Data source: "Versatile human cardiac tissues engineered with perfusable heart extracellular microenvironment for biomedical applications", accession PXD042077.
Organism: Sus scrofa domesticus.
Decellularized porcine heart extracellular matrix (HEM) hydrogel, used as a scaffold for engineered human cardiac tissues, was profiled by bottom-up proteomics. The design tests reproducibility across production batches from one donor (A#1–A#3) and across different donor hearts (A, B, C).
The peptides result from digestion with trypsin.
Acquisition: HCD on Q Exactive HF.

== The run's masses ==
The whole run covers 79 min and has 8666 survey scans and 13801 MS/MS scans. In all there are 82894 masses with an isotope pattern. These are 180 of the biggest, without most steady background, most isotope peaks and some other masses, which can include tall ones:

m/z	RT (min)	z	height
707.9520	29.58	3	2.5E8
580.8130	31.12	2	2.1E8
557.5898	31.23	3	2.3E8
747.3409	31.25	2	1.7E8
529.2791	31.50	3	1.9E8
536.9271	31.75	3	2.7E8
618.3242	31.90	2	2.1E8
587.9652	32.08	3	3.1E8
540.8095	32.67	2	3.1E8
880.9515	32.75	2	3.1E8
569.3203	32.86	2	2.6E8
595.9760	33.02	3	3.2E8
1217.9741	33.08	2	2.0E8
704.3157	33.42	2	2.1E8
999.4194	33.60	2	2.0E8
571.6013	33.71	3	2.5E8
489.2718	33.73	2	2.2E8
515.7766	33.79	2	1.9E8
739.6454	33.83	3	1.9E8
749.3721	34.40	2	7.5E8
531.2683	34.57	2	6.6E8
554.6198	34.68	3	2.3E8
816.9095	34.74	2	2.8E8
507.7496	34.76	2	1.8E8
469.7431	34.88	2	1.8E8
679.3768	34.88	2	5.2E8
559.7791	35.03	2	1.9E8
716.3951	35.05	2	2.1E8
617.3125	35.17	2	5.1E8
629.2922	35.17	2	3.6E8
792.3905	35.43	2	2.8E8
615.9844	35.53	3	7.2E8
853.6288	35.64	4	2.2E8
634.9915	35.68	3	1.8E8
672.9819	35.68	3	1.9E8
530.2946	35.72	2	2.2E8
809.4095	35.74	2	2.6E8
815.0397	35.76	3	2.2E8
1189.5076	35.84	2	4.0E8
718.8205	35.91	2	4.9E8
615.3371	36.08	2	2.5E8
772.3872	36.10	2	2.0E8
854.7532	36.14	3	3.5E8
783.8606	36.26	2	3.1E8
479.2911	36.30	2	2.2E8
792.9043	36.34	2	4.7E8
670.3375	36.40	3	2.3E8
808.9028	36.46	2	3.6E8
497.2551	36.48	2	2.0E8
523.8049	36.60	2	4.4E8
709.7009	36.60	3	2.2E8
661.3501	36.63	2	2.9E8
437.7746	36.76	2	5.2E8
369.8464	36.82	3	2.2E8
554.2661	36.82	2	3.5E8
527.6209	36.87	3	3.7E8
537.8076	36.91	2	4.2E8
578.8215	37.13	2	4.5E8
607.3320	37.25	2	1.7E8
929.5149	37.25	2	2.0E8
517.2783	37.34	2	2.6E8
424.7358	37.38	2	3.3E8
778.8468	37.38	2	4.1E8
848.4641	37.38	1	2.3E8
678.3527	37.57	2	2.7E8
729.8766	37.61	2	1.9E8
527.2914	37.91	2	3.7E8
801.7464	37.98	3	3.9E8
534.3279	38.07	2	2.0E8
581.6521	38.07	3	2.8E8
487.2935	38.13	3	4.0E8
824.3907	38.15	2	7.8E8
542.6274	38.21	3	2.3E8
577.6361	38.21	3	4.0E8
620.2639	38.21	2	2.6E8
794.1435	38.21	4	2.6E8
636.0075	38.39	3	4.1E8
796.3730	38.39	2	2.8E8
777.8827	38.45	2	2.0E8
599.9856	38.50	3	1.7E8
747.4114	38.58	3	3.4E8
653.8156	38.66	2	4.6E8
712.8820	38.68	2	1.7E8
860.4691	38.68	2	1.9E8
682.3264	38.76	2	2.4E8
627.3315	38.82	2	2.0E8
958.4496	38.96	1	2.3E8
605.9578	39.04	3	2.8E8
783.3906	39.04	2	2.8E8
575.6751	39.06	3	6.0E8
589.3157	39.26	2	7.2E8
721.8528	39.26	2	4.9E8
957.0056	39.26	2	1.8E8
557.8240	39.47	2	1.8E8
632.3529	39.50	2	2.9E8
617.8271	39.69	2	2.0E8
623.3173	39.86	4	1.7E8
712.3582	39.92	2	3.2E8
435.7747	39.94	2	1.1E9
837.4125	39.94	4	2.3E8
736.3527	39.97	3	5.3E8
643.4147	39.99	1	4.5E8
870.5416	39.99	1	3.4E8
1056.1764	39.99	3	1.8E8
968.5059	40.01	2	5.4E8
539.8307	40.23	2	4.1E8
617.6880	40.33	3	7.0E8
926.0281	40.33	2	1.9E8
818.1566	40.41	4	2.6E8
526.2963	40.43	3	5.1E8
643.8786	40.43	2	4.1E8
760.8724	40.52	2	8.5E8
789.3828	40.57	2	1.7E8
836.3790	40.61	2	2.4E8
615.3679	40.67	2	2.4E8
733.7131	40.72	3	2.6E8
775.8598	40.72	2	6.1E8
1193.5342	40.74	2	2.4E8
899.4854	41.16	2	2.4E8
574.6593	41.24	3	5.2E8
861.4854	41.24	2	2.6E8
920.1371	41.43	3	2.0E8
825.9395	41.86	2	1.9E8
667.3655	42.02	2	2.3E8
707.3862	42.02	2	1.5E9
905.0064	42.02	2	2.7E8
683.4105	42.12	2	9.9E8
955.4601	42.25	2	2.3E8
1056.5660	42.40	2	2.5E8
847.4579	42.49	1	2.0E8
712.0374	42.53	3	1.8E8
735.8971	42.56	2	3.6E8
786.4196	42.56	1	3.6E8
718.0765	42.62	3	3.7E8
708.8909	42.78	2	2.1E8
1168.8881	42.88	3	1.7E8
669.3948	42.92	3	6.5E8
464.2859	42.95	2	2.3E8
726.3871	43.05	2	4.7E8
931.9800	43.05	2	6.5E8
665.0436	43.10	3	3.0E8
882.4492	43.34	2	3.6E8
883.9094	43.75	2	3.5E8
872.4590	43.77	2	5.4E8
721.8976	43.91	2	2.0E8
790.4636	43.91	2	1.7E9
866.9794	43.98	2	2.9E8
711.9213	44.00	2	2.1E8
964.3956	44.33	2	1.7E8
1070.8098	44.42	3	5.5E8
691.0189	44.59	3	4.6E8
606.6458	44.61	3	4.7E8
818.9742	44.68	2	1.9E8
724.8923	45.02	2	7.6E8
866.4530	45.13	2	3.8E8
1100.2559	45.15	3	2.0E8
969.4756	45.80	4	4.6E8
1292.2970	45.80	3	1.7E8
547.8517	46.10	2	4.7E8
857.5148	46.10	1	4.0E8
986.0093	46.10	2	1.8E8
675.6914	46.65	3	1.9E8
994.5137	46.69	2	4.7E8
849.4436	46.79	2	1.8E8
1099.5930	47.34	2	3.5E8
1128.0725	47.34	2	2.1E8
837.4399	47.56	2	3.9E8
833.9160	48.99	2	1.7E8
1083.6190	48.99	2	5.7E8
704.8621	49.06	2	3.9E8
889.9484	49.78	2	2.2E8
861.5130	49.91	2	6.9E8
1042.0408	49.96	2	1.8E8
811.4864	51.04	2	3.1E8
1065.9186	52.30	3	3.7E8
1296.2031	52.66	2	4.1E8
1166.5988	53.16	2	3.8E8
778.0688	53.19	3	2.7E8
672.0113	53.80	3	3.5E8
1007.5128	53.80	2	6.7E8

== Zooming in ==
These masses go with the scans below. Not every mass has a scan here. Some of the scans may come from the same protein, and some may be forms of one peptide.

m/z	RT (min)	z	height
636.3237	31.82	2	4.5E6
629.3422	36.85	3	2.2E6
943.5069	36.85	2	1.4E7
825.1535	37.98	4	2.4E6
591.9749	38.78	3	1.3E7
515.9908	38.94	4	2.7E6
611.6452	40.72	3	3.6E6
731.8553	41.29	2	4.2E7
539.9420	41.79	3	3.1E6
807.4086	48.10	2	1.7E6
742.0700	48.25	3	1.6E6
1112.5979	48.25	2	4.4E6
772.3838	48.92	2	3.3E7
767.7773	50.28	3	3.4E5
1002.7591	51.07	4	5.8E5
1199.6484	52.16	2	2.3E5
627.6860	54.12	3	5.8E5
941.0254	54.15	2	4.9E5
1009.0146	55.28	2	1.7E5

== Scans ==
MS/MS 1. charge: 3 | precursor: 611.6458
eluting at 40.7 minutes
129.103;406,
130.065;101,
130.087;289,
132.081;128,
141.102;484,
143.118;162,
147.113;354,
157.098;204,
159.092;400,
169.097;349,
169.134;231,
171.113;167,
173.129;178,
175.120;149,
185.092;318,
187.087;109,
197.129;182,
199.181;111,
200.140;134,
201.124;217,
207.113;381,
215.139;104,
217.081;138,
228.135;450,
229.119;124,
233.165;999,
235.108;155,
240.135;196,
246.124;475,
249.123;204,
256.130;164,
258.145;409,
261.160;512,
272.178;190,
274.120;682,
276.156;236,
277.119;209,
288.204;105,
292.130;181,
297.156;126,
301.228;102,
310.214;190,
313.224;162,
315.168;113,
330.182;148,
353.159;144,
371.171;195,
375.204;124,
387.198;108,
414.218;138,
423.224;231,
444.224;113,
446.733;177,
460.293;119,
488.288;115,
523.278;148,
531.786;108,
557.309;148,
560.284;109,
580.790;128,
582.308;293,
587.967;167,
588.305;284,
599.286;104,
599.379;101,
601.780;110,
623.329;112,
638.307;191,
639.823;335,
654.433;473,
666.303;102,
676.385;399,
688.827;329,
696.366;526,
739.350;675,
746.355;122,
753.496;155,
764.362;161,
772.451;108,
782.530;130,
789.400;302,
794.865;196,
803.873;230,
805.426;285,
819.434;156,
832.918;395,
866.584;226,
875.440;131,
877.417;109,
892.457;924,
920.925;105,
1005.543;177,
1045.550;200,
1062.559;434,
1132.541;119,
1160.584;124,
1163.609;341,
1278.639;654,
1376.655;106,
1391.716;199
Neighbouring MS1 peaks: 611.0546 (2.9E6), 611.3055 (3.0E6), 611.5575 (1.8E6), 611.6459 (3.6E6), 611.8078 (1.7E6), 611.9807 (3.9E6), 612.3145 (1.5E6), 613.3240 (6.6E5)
Peak assignments:
147.11,y1 +K
276.16,y2 +E
676.39,y5 +MRL
805.43,y6 +E
892.46,y7 +S
446.73,y7 2+
1005.54,y8 +L
1062.56,y9 +G
531.79,y9 2+
1163.61,y10 +T
582.31,y10 2+
1278.64,y11 +D
639.82,y11 2+
1391.72,y12 +I
696.37,y12 2+
789.40,y13 2+ +W
832.92,y14 2+ +S
587.97,y15 3+ +P
169.10,b2 +AP
256.13,b3 +S
129.10,y1-H2O
130.09,y1-NH3
258.15,y2-H2O
330.18,y5-NH3 2+
875.44,y7-NH3
523.28,y9-NH3 2+
141.10,a2
228.14,a3
353.16,int. PSW-H2O
371.17,int. PSW
599.29,int. PSWID
159.09,immonium W
588.31,y15 3+ iso1
Best match: APSWIDTGLSEMRLEK
Conf.: 99%

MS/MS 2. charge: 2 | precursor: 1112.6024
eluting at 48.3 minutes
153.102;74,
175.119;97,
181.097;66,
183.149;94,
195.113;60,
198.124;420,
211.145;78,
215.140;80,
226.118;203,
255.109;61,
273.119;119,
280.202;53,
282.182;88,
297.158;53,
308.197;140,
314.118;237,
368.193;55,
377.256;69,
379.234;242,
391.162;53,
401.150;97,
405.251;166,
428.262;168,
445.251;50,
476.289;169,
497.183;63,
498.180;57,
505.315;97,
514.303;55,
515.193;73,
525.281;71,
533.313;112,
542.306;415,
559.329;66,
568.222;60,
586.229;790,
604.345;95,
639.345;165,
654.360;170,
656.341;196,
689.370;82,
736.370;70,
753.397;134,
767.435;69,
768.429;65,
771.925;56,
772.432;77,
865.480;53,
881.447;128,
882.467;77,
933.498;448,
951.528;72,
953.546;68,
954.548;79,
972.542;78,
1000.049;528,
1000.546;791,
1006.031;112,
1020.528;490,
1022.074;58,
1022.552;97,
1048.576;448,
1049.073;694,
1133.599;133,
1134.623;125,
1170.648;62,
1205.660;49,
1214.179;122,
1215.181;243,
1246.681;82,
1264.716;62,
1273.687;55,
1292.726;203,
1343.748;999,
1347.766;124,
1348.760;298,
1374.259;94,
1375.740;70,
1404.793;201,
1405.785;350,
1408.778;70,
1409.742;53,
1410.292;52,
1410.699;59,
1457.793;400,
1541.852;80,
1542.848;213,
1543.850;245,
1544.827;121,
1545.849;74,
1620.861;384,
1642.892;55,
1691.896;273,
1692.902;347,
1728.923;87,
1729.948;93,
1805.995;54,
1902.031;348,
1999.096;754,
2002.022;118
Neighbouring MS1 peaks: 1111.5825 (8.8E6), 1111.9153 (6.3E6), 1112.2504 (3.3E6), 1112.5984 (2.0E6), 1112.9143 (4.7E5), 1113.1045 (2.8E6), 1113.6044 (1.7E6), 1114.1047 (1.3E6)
Peak assignments:
175.12,y1 +R
445.25,y4 +QAA
542.31,y5 +P
689.37,y6 +F
933.50,y8 +PF
1020.53,y9 +S
1133.60,y10 +L
1246.68,y11 +L
1343.75,y12 +P
1457.79,y13 +N
1620.86,y14 +Y
1691.90,y15 +A
1902.03,y17 +PI
951.53,y17 2+
1999.10,y18 +P
1000.05,y18 2+
1048.58,y19 2+ +P
226.12,b2 +[Carbamidomethyl]-AP
533.31,b5 +PPI
604.35,b6 +A
881.45,b8 +YN
525.28,y5-NH3
1273.69,b12-H2O
198.12,a2
505.32,a5
183.15,int. PI-CO
195.11,int. PP
211.15,int. PI
282.18,int. PIA
297.16,int. PQA
308.20,int. PPI
368.19,int. PQAA
379.23,int. PPIA
405.25,int. PPPI
476.29,int. PPPIA
656.34,int. PPIAYN
1000.55,y18 2+ iso1
1049.07,y19 2+ iso1
1692.90,y15 iso1
Best match: [Carbamidomethyl]-APPPIAYNPLLSPFFPQAAR
Conf.: 75%

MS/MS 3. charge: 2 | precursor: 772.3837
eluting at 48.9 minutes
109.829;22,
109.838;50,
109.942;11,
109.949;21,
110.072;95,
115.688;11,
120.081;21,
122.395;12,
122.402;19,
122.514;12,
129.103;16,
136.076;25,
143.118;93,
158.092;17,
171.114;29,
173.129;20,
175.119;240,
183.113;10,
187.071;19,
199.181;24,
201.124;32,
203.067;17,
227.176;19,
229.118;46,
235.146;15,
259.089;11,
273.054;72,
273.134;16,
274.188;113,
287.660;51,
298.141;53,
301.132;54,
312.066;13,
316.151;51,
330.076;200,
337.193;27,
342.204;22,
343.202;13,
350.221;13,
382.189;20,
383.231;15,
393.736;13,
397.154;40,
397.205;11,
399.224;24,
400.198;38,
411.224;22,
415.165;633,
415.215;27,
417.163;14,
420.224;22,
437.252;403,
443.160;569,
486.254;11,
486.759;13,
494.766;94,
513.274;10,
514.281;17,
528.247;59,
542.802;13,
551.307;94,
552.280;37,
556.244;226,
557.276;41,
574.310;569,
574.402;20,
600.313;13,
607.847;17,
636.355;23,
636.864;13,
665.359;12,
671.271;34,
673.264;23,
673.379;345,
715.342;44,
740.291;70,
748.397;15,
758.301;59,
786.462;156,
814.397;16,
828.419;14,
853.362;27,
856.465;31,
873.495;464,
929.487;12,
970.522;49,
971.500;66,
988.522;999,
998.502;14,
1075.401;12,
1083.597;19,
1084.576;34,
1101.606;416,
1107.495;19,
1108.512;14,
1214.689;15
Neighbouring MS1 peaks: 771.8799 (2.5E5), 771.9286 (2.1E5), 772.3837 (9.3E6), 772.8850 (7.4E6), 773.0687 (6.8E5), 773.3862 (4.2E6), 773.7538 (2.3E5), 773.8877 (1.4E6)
Peak assignments:
175.12,y1 +R
274.19,y2 +V
437.25,y3 +Y
574.31,y4 +H
673.38,y5 +V
786.46,y6 +L
393.74,y6 2+
873.50,y7 +S
988.52,y8 +D
494.77,y8 2+
1101.61,y9 +I
551.31,y9 2+
1214.69,y10 +L
607.85,y10 2+
636.36,y11 2+ +G
273.05,b2 +C[Pyro-carbamidomethyl]E
330.08,b3 +G
443.16,b4 +L
556.24,b5 +I
671.27,b6 +D
758.30,b7 +S
158.09,y1-NH3
420.22,y3-NH3
856.47,y7-NH3
971.50,y8-NH3
486.25,y8-NH3 2+
1083.60,y9-H2O
1084.58,y9-NH3
312.07,b3-H2O
740.29,b7-H2O
415.17,a4
528.25,a5
143.12,int. GL-CO
171.11,int. GL
173.13,int. SL-CO
183.11,int. SL-H2O
187.07,int. EG
199.18,int. LI-CO
201.12,int. SL
203.07,int. DS
227.18,int. LI
229.12,int. ID
273.13,int. HY-CO
298.14,int. IDS-H2O
301.13,int. HY
316.15,int. IDS
342.20,int. LID
350.22,int. LVH
399.22,int. GLID
400.20,int. VHY
110.07,immonium H
136.08,immonium Y
486.76,y8-NH3 2+ iso1
Best match: C[Pyro-carbamidomethyl]EGLIDSLVHYVR
Conf.: 75%

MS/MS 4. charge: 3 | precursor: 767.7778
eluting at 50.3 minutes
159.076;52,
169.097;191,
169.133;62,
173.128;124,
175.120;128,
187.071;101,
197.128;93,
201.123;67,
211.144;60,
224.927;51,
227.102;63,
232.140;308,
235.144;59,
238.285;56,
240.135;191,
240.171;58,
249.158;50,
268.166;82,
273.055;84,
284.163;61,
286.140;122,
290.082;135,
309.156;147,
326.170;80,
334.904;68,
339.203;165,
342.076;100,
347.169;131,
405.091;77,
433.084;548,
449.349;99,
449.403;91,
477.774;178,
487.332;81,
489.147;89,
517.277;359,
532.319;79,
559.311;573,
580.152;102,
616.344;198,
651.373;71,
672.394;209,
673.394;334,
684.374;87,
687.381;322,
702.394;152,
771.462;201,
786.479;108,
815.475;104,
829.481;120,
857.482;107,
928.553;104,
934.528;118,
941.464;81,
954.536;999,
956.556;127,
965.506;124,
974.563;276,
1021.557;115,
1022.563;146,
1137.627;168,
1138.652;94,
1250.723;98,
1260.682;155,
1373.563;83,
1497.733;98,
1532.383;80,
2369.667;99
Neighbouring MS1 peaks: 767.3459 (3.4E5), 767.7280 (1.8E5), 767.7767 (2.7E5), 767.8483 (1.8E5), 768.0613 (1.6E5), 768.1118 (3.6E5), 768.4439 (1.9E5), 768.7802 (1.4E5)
Peak assignments:
559.31,y5
672.39,y6 +L
771.46,y7 +V
934.53,y8 +Y
1021.56,y9 +S
1260.68,y12 +PAA
815.48,b8
928.55,b9 +L
684.37,b7-H2O
240.14,int. PAA
284.16,int. PVS
326.17,int. PEV
673.39,int. PVSYLL
1022.56,y9 iso1
Best match: VGVPVSYLLIPAASYVLPEVSK
Conf.: 90%

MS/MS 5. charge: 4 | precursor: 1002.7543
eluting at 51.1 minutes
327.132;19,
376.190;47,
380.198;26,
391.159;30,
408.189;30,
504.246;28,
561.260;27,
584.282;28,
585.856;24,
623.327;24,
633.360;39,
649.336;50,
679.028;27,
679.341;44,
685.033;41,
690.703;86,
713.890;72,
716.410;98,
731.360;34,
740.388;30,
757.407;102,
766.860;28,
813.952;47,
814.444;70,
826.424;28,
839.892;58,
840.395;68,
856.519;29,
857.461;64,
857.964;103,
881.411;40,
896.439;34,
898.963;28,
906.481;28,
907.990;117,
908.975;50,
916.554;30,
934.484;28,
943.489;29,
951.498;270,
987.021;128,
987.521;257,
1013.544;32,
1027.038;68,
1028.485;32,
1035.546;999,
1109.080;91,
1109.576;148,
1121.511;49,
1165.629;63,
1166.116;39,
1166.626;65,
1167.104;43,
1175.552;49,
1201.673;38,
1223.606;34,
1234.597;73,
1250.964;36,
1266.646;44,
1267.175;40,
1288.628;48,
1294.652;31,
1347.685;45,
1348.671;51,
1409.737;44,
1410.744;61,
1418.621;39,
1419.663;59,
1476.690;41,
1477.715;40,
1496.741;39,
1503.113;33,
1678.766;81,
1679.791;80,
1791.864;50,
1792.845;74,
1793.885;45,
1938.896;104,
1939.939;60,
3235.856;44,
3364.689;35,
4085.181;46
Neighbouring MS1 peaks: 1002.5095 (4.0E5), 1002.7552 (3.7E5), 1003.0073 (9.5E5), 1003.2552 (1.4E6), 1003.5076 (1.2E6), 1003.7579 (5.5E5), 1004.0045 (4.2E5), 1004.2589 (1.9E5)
Peak assignments:
716.41,y6
713.89,y11 2+
757.41,y12 2+ +S
813.95,y13 2+ +L
857.46,y14 2+ +S
907.99,y15 2+ +T
951.50,y16 2+ +S
987.02,y17 2+ +A
1035.55,y18 2+ +P
690.70,y18 3+
1109.08,y19 2+ +F
1165.63,y20 2+ +L
1266.65,y22 2+ +SD
376.19,b3 +LFD
504.25,b4 +Q
1121.51,b9
561.26,b9 2+
1234.60,b10 +L
1347.69,b11 +L
1476.69,b12 +E
1678.77,b14 +SD
839.89,b14 2+
1791.86,b15 +L
896.44,b15 2+
1938.90,b16 +F
1409.74,y11-NH3
1496.74,y12-NH3
898.96,y15-H2O 2+
1027.04,y18-NH3 2+
840.40,b14 2+ iso1
857.96,y14 2+ iso1
987.52,y17 2+ iso1
1109.58,y19 2+ iso1
1410.74,y11-NH3 iso1
Best match: LFDQFFGEHLLESDLFPASTSLSPFYFRPPSFLR
Conf.: 99%

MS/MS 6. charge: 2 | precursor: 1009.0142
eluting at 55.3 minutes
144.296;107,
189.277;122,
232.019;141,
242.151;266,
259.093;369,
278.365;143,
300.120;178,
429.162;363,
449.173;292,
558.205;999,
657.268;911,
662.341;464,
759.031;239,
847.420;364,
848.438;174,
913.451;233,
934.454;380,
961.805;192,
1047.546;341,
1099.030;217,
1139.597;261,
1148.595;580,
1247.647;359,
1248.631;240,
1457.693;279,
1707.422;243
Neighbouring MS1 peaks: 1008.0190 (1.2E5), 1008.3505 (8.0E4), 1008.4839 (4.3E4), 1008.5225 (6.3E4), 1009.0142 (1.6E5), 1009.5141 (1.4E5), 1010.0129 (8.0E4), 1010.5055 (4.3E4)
Peak assignments:
662.34,y5
847.42,y8 +GGA
934.45,y9 +S
1047.55,y10 +L
1148.60,y11 +T
1247.65,y12 +V
300.12,b3 +[Acetyl]-GAE
429.16,b4 +E
558.21,b5 +E
657.27,b6 +V
259.09,int. EE
Best match: [Acetyl]-GAEEEVLVTLSGGAPWGFR
Conf.: 90%

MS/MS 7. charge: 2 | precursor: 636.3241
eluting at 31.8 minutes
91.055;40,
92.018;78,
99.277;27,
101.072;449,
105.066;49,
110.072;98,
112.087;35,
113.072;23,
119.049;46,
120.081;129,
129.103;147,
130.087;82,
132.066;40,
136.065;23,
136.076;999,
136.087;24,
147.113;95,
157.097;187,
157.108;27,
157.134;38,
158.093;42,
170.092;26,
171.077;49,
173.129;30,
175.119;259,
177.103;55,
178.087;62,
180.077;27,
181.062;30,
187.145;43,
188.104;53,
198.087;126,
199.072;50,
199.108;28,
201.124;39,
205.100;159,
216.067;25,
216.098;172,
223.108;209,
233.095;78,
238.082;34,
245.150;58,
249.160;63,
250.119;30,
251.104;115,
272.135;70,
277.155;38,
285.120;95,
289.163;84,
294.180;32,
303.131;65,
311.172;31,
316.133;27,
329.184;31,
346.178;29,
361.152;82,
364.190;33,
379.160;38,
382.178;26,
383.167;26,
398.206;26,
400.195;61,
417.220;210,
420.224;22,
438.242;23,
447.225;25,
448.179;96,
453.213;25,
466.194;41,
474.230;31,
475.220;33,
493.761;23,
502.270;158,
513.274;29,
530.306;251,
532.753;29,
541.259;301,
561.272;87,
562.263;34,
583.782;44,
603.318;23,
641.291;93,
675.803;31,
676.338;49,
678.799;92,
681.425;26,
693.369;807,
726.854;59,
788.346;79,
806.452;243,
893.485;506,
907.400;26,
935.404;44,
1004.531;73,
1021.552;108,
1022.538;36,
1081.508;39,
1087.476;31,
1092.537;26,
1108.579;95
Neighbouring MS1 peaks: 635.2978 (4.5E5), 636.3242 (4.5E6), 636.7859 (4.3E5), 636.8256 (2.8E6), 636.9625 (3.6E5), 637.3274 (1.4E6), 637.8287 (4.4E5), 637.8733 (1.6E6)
Peak assignments:
175.12,y1 +R
289.16,y2 +N
417.22,y3 +Q
530.31,y4 +I
693.37,y5 +Y
806.45,y6 +I
893.49,y7 +S
1021.55,y8 +Q
1108.58,y9 +S
251.10,b2 +YS
379.16,b3 +Q
466.19,b4 +S
157.11,y1-H2O
158.09,y1-NH3
272.14,y2-NH3
400.20,y3-NH3
513.27,y4-NH3
676.34,y5-NH3
438.24,y7-H2O 2+
502.27,y8-H2O 2+
233.10,b2-H2O
361.15,b3-H2O
448.18,b4-H2O
561.27,b5-H2O
223.11,a2
173.13,int. SI-CO
188.10,int. SQ-CO
198.09,int. SQ-H2O
201.12,int. SI
216.10,int. SQ
249.16,int. IY-CO
277.16,int. IY
285.12,int. SQS-H2O
303.13,int. SQS
311.17,int. QSI-H2O
329.18,int. QSI
346.18,int. SIY-H2O
364.19,int. SIY
101.07,immonium Q
112.09,immonium R-NH3
136.08,immonium Y
Best match: YSQSIYIQNR
Conf.: 99%

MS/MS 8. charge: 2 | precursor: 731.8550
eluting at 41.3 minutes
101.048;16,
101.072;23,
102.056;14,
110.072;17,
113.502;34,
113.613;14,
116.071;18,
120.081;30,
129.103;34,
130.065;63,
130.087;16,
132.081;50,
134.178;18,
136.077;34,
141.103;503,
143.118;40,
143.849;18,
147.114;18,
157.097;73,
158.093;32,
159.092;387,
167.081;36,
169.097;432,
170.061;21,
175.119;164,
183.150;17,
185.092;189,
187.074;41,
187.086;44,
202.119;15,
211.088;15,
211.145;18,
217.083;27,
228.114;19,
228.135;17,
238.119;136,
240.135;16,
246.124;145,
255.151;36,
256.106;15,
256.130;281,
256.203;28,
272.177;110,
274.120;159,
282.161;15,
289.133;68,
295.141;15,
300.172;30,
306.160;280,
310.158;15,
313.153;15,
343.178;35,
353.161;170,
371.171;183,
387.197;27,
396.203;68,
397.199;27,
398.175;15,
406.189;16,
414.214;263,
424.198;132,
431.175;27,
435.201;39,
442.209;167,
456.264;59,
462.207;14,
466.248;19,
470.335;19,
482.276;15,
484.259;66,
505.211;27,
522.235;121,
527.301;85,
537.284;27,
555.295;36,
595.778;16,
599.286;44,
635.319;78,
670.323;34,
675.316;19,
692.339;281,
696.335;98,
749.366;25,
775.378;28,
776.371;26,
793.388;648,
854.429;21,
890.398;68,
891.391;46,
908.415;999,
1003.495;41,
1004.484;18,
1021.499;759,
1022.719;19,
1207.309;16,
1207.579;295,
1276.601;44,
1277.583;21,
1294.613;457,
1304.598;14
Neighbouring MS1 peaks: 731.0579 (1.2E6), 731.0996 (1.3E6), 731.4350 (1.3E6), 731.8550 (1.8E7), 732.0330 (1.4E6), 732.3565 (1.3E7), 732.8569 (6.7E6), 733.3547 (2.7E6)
Compared with scan 1, the neutral mass is about 370.22 Da lighter. Recurring here: scan 1's b2 and b3. Shifted by that mass: scan 1's y5 to 306.16 (y2 here), y6 to 435.20 (y3 here), y7 to 522.24 (y4 here), y8 to 635.32 (y5 here), y9 to 692.34 (y6 here).
Peak assignments:
175.12,y1 +R
306.16,y2 +M
435.20,y3 +E
522.24,y4 +S
635.32,y5 +L
692.34,y6 +G
793.39,y7 +T
397.20,y7 2+
908.42,y8 +D
1021.50,y9 +I
1207.58,y10 +W
1294.61,y11 +S
696.34,y12 2+ +P
169.10,b2 +AP
256.13,b3 +S
442.21,b4 +W
555.30,b5 +I
670.32,b6 +D
158.09,y1-NH3
289.13,y2-NH3
505.21,y4-NH3
675.32,y6-NH3
775.38,y7-H2O
890.40,y8-H2O
891.39,y8-NH3
1003.50,y9-H2O
595.78,y10-NH3 2+
1276.60,y11-H2O
1277.58,y11-NH3
238.12,b3-H2O
424.20,b4-H2O
537.28,b5-H2O
141.10,a2
228.14,a3
414.21,a4
527.30,a5
157.10,int. PS-CO
167.08,int. PS-H2O
185.09,int. PS
217.08,int. DT
246.12,int. SW-CO
256.11,int. SW-H2O
272.18,int. WI-CO
274.12,int. SW
300.17,int. WI
353.16,int. PSW-H2O
371.17,int. PSW
484.26,int. PSWI
599.29,int. PSWID
102.06,immonium E
159.09,immonium W
Best match: APSWIDTGLSEMR
Conf.: 99%

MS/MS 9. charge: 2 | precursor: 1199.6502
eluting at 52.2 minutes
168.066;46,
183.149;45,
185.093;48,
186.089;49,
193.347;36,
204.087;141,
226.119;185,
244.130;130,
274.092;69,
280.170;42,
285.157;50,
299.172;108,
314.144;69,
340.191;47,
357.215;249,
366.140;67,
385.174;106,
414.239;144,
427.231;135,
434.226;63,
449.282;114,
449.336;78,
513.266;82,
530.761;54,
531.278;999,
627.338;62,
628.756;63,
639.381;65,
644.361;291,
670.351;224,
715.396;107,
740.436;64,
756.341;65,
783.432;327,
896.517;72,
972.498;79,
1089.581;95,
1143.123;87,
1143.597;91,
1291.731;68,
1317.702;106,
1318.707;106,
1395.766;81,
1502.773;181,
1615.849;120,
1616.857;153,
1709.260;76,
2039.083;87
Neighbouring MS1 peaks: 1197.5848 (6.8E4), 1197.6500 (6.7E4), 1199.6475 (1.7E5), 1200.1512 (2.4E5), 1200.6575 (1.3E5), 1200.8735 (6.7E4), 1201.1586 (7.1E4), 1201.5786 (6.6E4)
Peak assignments:
434.23,y4
531.28,y5 +P
644.36,y6 +L
715.40,y7 +A
1089.58,y11
1317.70,y13 +LD
1502.77,y15 +GQ
1615.85,y16 +L
244.13,b2 +[Carbamyl]-TV
357.22,b3 +L
414.24,b4 +G
670.35,b6 +QQ
783.43,b7 +I
896.52,b8 +L
513.27,y5-H2O
627.34,y6-NH3
226.12,b2-H2O
185.09,int. PS
186.09,int. GQ
299.17,int. LGQ
314.14,int. GQQ
385.17,int. PSEA
427.23,int. LGQQ
1318.71,y13 iso1
1616.86,y16 iso1
Best match: [Carbamyl]-TVLGQQILGQLDSSSLALPSEAK
Conf.: 90%

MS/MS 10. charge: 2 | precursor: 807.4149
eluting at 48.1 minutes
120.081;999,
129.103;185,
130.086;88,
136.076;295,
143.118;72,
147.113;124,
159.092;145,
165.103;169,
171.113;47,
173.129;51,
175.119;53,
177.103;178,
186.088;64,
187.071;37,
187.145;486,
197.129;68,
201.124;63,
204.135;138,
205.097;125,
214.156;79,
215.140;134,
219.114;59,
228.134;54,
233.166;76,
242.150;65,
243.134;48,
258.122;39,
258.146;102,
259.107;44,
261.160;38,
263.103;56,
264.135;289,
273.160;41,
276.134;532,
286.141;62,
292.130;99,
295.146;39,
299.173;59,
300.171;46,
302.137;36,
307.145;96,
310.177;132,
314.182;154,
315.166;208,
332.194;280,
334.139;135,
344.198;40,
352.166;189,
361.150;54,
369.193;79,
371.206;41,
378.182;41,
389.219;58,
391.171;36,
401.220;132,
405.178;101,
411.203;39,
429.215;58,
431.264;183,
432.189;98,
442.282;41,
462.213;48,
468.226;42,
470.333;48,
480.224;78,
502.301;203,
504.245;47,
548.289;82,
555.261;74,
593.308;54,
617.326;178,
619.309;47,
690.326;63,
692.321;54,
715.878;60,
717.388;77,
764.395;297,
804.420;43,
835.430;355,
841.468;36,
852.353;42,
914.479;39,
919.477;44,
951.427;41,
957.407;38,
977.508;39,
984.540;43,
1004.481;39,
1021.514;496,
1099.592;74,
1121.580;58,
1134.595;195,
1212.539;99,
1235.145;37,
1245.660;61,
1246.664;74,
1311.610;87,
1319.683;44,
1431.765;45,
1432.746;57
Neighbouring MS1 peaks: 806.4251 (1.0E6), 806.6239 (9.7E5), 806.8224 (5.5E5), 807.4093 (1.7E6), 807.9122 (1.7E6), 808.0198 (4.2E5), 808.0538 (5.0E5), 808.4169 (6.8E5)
Peak assignments:
147.11,y1 +K
204.14,y2 +G
332.19,y3 +Q
431.26,y4 +V
502.30,y5 +A
617.33,y6 +D
764.40,y7 +F
835.43,y8 +A
1021.51,y9 +W
1134.60,y10 +L
205.10,b2 +GF
352.17,b3 +F
480.22,b4 +Q
593.31,b5 +L
129.10,y1-H2O
130.09,y1-NH3
314.18,y3-H2O
315.17,y3-NH3
1004.48,y9-NH3
462.21,b4-H2O
177.10,a2
143.12,int. AV-CO
171.11,int. AV
186.09,int. QG
187.07,int. DA
214.16,int. QL-CO
219.11,int. AF
228.13,int. VQ
242.15,int. QL
258.12,int. WA
263.10,int. FD
276.13,int. FQ
286.14,int. DAV
295.15,int. FF
299.17,int. AVQ
300.17,int. LW
334.14,int. AFD
371.21,int. LWA
389.22,int. FQL
405.18,int. AFDA
120.08,immonium F
159.09,immonium W
Best match: GFFQLWAFDAVQGK
Conf.: 99%

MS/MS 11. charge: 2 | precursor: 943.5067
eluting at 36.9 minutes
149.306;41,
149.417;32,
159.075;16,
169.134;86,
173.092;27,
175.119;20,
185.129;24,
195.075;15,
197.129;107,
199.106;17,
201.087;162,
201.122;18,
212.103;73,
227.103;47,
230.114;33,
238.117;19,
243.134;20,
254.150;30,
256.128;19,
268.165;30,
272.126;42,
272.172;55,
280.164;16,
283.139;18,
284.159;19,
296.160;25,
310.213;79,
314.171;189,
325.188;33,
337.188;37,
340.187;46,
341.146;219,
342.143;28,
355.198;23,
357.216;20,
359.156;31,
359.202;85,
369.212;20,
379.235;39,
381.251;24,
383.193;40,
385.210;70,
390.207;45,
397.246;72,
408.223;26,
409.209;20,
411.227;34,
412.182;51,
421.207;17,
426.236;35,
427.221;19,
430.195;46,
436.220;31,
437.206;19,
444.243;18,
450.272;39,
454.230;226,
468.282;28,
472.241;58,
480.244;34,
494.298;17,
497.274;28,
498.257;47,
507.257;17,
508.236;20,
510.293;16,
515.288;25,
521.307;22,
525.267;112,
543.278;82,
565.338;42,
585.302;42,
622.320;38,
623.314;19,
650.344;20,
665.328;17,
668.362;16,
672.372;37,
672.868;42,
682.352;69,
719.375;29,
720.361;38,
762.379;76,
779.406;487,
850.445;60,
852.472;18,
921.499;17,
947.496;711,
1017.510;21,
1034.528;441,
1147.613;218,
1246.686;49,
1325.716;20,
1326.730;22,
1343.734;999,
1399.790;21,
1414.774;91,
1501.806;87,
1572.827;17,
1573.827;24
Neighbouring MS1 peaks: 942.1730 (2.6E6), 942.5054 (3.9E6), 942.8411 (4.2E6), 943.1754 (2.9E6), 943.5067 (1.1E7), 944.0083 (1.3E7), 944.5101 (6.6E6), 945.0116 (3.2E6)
Peak assignments:
175.12,y1 +R
272.17,y2 +P
359.20,y3 +S
585.30,y5 +PE
682.35,y6 +P
779.41,y7 +P
850.45,y8 +A
947.50,y9 +P
1034.53,y10 +S
1147.61,y11 +L
1246.69,y12 +V
1343.73,y13 +P
672.37,y13 2+
1414.77,y14 +A
1501.81,y15 +S
1572.83,y16 +A
201.09,b2 +AE
314.17,b3 +L
385.21,b4 +A
472.24,b5 +S
543.28,b6 +A
665.33,y6-NH3
762.38,y7-NH3
1017.51,y10-NH3
1325.72,y13-H2O
296.16,b3-H2O
454.23,b5-H2O
525.27,b6-H2O
622.32,b7-H2O
921.50,b10-H2O
173.09,a2
357.22,a4
444.24,a5
159.08,int. AS
169.13,int. PV-CO
185.13,int. LA
197.13,int. PV
199.11,int. PE-CO
201.12,int. LS
212.10,int. ASA-H2O
227.10,int. PE
230.11,int. ASA
238.12,int. SAP-H2O
243.13,int. EL
256.13,int. SAP
268.17,int. APV
310.21,int. PVL
355.20,int. SAPV
369.21,int. LSPA
381.25,int. APVL
397.25,int. PVLS
421.21,int. PPPE
494.30,int. PVLSP
565.34,int. PVLSPA
672.87,y13 2+ iso1
1326.73,y13-H2O iso1
1573.83,y16 iso1
Best match: AELASAPVLSPAPPPESPR
Conf.: 99%

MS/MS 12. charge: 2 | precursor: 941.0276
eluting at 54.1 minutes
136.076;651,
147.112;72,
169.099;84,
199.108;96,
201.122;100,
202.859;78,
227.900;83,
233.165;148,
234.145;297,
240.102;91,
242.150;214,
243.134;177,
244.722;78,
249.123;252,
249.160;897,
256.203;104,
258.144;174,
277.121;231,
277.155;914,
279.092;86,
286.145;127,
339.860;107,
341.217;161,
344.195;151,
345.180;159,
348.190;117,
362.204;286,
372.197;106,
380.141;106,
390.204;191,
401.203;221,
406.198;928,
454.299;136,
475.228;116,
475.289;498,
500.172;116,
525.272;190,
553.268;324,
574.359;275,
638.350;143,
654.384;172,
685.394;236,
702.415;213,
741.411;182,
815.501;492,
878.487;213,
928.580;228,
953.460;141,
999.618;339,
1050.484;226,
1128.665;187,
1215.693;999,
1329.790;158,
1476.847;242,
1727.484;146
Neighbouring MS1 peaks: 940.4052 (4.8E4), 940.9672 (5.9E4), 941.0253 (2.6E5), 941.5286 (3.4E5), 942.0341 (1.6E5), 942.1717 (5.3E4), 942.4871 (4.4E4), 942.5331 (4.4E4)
Peak assignments:
147.11,y1 +K
234.15,y2 +S
362.20,y3 +Q
475.29,y4 +L
574.36,y5 +V
702.42,y6 +Q
815.50,y7 +I
928.58,y8 +I
999.62,y9 +A
1128.67,y10 +E
1215.69,y11 +S
277.16,b2 +YL
406.20,b3 +E
553.27,b4 +F
953.46,b8
344.20,y3-H2O
345.18,y3-NH3
685.39,y6-NH3
249.16,a2
525.27,a4
201.12,int. IS
242.15,int. IQ
243.13,int. LE
249.12,int. EF-CO
277.12,int. EF
341.22,int. IQV
348.19,int. FIS
390.20,int. LEF
401.20,int. ISEA
136.08,immonium Y
Best match: YLEFISEAIIQVLQSK
Conf.: 99%

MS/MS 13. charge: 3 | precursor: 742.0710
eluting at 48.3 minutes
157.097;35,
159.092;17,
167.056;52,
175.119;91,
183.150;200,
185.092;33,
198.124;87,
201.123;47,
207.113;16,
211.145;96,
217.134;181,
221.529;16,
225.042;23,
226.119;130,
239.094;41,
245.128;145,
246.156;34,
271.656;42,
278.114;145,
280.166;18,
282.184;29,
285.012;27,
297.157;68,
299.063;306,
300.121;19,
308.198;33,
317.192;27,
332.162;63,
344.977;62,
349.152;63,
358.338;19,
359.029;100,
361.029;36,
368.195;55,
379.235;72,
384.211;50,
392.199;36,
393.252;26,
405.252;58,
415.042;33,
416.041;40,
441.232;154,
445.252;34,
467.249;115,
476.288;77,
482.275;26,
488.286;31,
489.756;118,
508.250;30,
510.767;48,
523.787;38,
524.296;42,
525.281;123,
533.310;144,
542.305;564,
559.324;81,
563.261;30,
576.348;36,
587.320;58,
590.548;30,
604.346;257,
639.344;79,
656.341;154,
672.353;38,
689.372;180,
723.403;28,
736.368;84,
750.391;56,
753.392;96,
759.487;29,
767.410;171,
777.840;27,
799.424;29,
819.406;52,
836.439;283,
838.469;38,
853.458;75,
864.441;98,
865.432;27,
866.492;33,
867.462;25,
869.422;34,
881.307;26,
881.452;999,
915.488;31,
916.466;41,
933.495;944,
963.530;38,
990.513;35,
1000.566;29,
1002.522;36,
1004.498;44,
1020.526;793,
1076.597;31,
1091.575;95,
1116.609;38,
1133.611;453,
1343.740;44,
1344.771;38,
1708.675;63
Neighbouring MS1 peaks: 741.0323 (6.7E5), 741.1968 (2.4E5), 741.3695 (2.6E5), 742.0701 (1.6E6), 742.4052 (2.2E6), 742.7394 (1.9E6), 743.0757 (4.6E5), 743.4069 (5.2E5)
Peak assignments:
175.12,y1 +R
246.16,y2 +A
317.19,y3 +A
445.25,y4 +Q
542.31,y5 +P
271.66,y5 2+
689.37,y6 +F
836.44,y7 +F
933.50,y8 +P
467.25,y8 2+
1020.53,y9 +S
510.77,y9 2+
1133.61,y10 +L
1343.74,y12 +PL
226.12,b2 +[Carbamidomethyl]-AP
533.31,b5 +PPI
604.35,b6 +A
767.41,b7 +Y
881.45,b8 +N
525.28,y5-NH3
672.35,y6-NH3
916.47,y8-NH3
1002.52,y9-H2O
198.12,a2
576.35,a6
853.46,a8
157.10,int. SP-CO
183.15,int. PI-CO
185.09,int. SP
201.12,int. LS
211.15,int. PI
217.13,int. PF-CO
245.13,int. PF
278.11,int. YN
282.18,int. PIA
297.16,int. PQA
308.20,int. PPI
332.16,int. SPF
349.15,int. AYN
368.20,int. PQAA
379.24,int. PPIA
392.20,int. PFF
405.25,int. PPPI
476.29,int. PPPIA
656.34,int. PPIAYN
Best match: [Carbamidomethyl]-APPPIAYNPLLSPFFPQAAR
Conf.: 70%

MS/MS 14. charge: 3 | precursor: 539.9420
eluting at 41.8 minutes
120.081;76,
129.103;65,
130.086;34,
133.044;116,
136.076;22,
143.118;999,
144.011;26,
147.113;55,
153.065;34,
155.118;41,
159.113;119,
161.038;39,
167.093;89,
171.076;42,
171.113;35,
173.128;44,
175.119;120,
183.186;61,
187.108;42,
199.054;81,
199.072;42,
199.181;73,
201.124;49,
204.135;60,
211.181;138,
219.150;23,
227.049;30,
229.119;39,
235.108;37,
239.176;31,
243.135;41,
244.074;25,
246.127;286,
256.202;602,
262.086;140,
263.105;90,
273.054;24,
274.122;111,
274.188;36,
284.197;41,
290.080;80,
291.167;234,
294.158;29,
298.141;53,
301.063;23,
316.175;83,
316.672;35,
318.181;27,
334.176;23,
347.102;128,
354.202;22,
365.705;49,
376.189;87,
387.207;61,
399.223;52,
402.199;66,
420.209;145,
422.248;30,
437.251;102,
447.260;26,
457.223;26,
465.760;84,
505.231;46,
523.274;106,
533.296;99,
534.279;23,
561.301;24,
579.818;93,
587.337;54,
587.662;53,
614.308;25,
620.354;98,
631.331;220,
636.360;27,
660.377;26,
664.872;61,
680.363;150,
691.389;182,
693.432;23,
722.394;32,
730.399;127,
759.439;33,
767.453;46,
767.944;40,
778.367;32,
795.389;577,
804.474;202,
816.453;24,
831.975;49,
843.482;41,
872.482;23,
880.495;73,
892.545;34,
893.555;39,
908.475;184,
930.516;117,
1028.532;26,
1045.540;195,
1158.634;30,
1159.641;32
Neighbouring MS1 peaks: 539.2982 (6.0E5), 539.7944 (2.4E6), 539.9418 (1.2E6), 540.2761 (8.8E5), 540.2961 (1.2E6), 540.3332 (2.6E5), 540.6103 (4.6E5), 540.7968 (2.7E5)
Peak assignments:
175.12,y1 +R
274.19,y2 +V
437.25,y3 +Y
631.33,y4 +H[Carbamidomethyl]
730.40,y5 +V
365.71,y5 2+
843.48,y6 +L
422.25,y6 2+
930.52,y7 +S
465.76,y7 2+
1045.54,y8 +D
523.27,y8 2+
1158.63,y9 +I
579.82,y9 2+
636.36,y10 2+ +L
664.87,y11 2+ +G
290.08,b2 +C[Carbamidomethyl]E
347.10,b3 +G
614.31,y4-NH3
133.04,a1
262.09,a2
284.20,int. GLI
399.22,int. GLID
457.22,int. VH[Carbamidomethyl]Y
136.08,immonium Y
1159.64,y9 iso1
Best match: C[Carbamidomethyl]EGLIDSLVH[Carbamidomethyl]YVR
Conf.: 90%

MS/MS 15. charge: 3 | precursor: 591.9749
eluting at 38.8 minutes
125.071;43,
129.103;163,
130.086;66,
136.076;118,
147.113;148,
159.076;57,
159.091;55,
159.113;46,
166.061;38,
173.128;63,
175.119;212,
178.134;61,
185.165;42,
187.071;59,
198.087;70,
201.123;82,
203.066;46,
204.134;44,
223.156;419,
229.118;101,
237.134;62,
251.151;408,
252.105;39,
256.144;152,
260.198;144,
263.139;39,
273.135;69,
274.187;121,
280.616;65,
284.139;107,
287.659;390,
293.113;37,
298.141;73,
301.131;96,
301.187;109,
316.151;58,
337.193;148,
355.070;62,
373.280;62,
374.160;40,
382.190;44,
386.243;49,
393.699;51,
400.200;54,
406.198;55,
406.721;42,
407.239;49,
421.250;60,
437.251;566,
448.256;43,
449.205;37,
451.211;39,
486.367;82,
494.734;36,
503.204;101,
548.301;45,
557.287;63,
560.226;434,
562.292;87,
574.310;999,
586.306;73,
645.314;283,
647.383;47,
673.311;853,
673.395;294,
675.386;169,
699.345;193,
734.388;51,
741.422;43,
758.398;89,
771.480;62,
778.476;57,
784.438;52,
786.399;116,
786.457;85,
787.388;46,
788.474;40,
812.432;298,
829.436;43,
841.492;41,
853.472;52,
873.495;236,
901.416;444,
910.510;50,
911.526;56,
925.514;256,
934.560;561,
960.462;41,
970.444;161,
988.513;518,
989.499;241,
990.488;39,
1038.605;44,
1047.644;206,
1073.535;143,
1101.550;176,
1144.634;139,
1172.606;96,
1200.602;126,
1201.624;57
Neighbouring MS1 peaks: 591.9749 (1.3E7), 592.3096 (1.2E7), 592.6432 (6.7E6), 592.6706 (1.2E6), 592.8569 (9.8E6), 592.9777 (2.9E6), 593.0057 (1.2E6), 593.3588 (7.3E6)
Relative to scan 14, the neutral mass is about 156.10 Da heavier. Shared peaks include that scan's y1, y2 and y3. Shifted by that mass: scan 14's b3 to 503.20.
Peak assignments:
175.12,y1 +R
274.19,y2 +V
437.25,y3 +Y
574.31,y4 +H
287.66,y4 2+
337.19,y5 2+ +V
786.46,y6 +L
873.50,y7 +S
988.51,y8 +D
374.16,b2 +[Carbamidomethyl]-RC[Carbamidomethyl]
503.20,b3 +E
252.11,b3 2+
560.23,b4 +G
280.62,b4 2+
673.31,b5 +L
786.40,b6 +I
393.70,b6 2+
901.42,b7 +D
451.21,b7 2+
494.73,b8 2+ +S
1101.55,b9 +L
1200.60,b10 +V
557.29,y4-NH3
970.44,b8-H2O
645.31,a5
758.40,a6
1073.54,a9
1172.61,a10
586.31,parent-NH3 3+
159.08,int. EG-CO
173.13,int. SL-CO
187.07,int. EG
201.12,int. SL
203.07,int. DS
229.12,int. ID
237.13,int. VH
263.14,int. YV
273.14,int. HY-CO
298.14,int. IDS-H2O
301.13,int. HY
316.15,int. IDS
400.20,int. VHY
136.08,immonium Y
Best match: [Carbamidomethyl]-RC[Carbamidomethyl]EGLIDSLVHYVR
Conf.: 70%

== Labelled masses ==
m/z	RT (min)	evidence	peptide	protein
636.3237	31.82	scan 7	YSQSIYIQNR	Plakophilin-2 (A0A8D1DS23)
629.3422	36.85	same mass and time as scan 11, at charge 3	AELASAPVLSPAPPPESPR	Synaptopodin 2-like protein (A0A480SCG7)
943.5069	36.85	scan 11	AELASAPVLSPAPPPESPR	Synaptopodin 2-like protein (A0A480SCG7)
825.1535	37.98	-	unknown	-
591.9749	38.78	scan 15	[Carbamidomethyl]-RC[Carbamidomethyl]EGLIDSLVHYVR (uncertain)	Plakophilin-2 (A0A8D1DS23), if the peptide is right
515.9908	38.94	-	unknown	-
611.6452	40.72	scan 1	APSWIDTGLSEMRLEK	CRYAB
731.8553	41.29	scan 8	APSWIDTGLSEMR	CRYAB
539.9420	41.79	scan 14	C[Carbamidomethyl]EGLIDSLVH[Carbamidomethyl]YVR	Plakophilin-2 (A0A8D1DS23)
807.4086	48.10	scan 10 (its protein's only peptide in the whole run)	GFFQLWAFDAVQGK	AMBP (rests on one peptide)
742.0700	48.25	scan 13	[Carbamidomethyl]-APPPIAYNPLLSPFFPQAAR (uncertain)	Synaptopodin 2-like protein (A0A480SCG7), if the peptide is right
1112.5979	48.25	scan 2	[Carbamidomethyl]-APPPIAYNPLLSPFFPQAAR (uncertain)	Synaptopodin 2-like protein (A0A480SCG7), if the peptide is right
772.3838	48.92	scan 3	C[Pyro-carbamidomethyl]EGLIDSLVHYVR (uncertain)	Plakophilin-2 (A0A8D1DS23), if the peptide is right
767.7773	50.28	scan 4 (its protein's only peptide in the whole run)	VGVPVSYLLIPAASYVLPEVSK	Translation initiation factor eIF2B subunit delta (A0A480YH90) (rests on one peptide)
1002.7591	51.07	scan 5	LFDQFFGEHLLESDLFPASTSLSPFYFRPPSFLR	CRYAB
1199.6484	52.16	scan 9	[Carbamyl]-TVLGQQILGQLDSSSLALPSEAK	Plakophilin-2 (A0A8D1DS23)
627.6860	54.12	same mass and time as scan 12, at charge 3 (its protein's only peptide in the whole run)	YLEFISEAIIQVLQSK	MB (rests on one peptide)
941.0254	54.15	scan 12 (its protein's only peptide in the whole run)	YLEFISEAIIQVLQSK	MB (rests on one peptide)
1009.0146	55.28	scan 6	[Acetyl]-GAEEEVLVTLSGGAPWGFR	Synaptopodin 2-like protein (A0A480SCG7)

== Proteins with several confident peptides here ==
- Scans 1, 5 and 8: 3 peptides of Alpha-crystallin B chain (CRYAB, Q7M2W6). These scans cover residues 23-72 of its 175 residues.
- Scans 6 and 11: 2 peptides of Synaptopodin 2-like protein (A0A480SCG7). These scans cover residues 2-20 and 923-941 of its 978 residues. Scans 2 and 13 may belong here too.
- Scans 7, 9 and 14: 3 peptides of Plakophilin-2 (A0A8D1DS23). These scans cover residues 15-37, 530-542 and 577-586 of its 831 residues. Scans 3 and 15 may belong here too.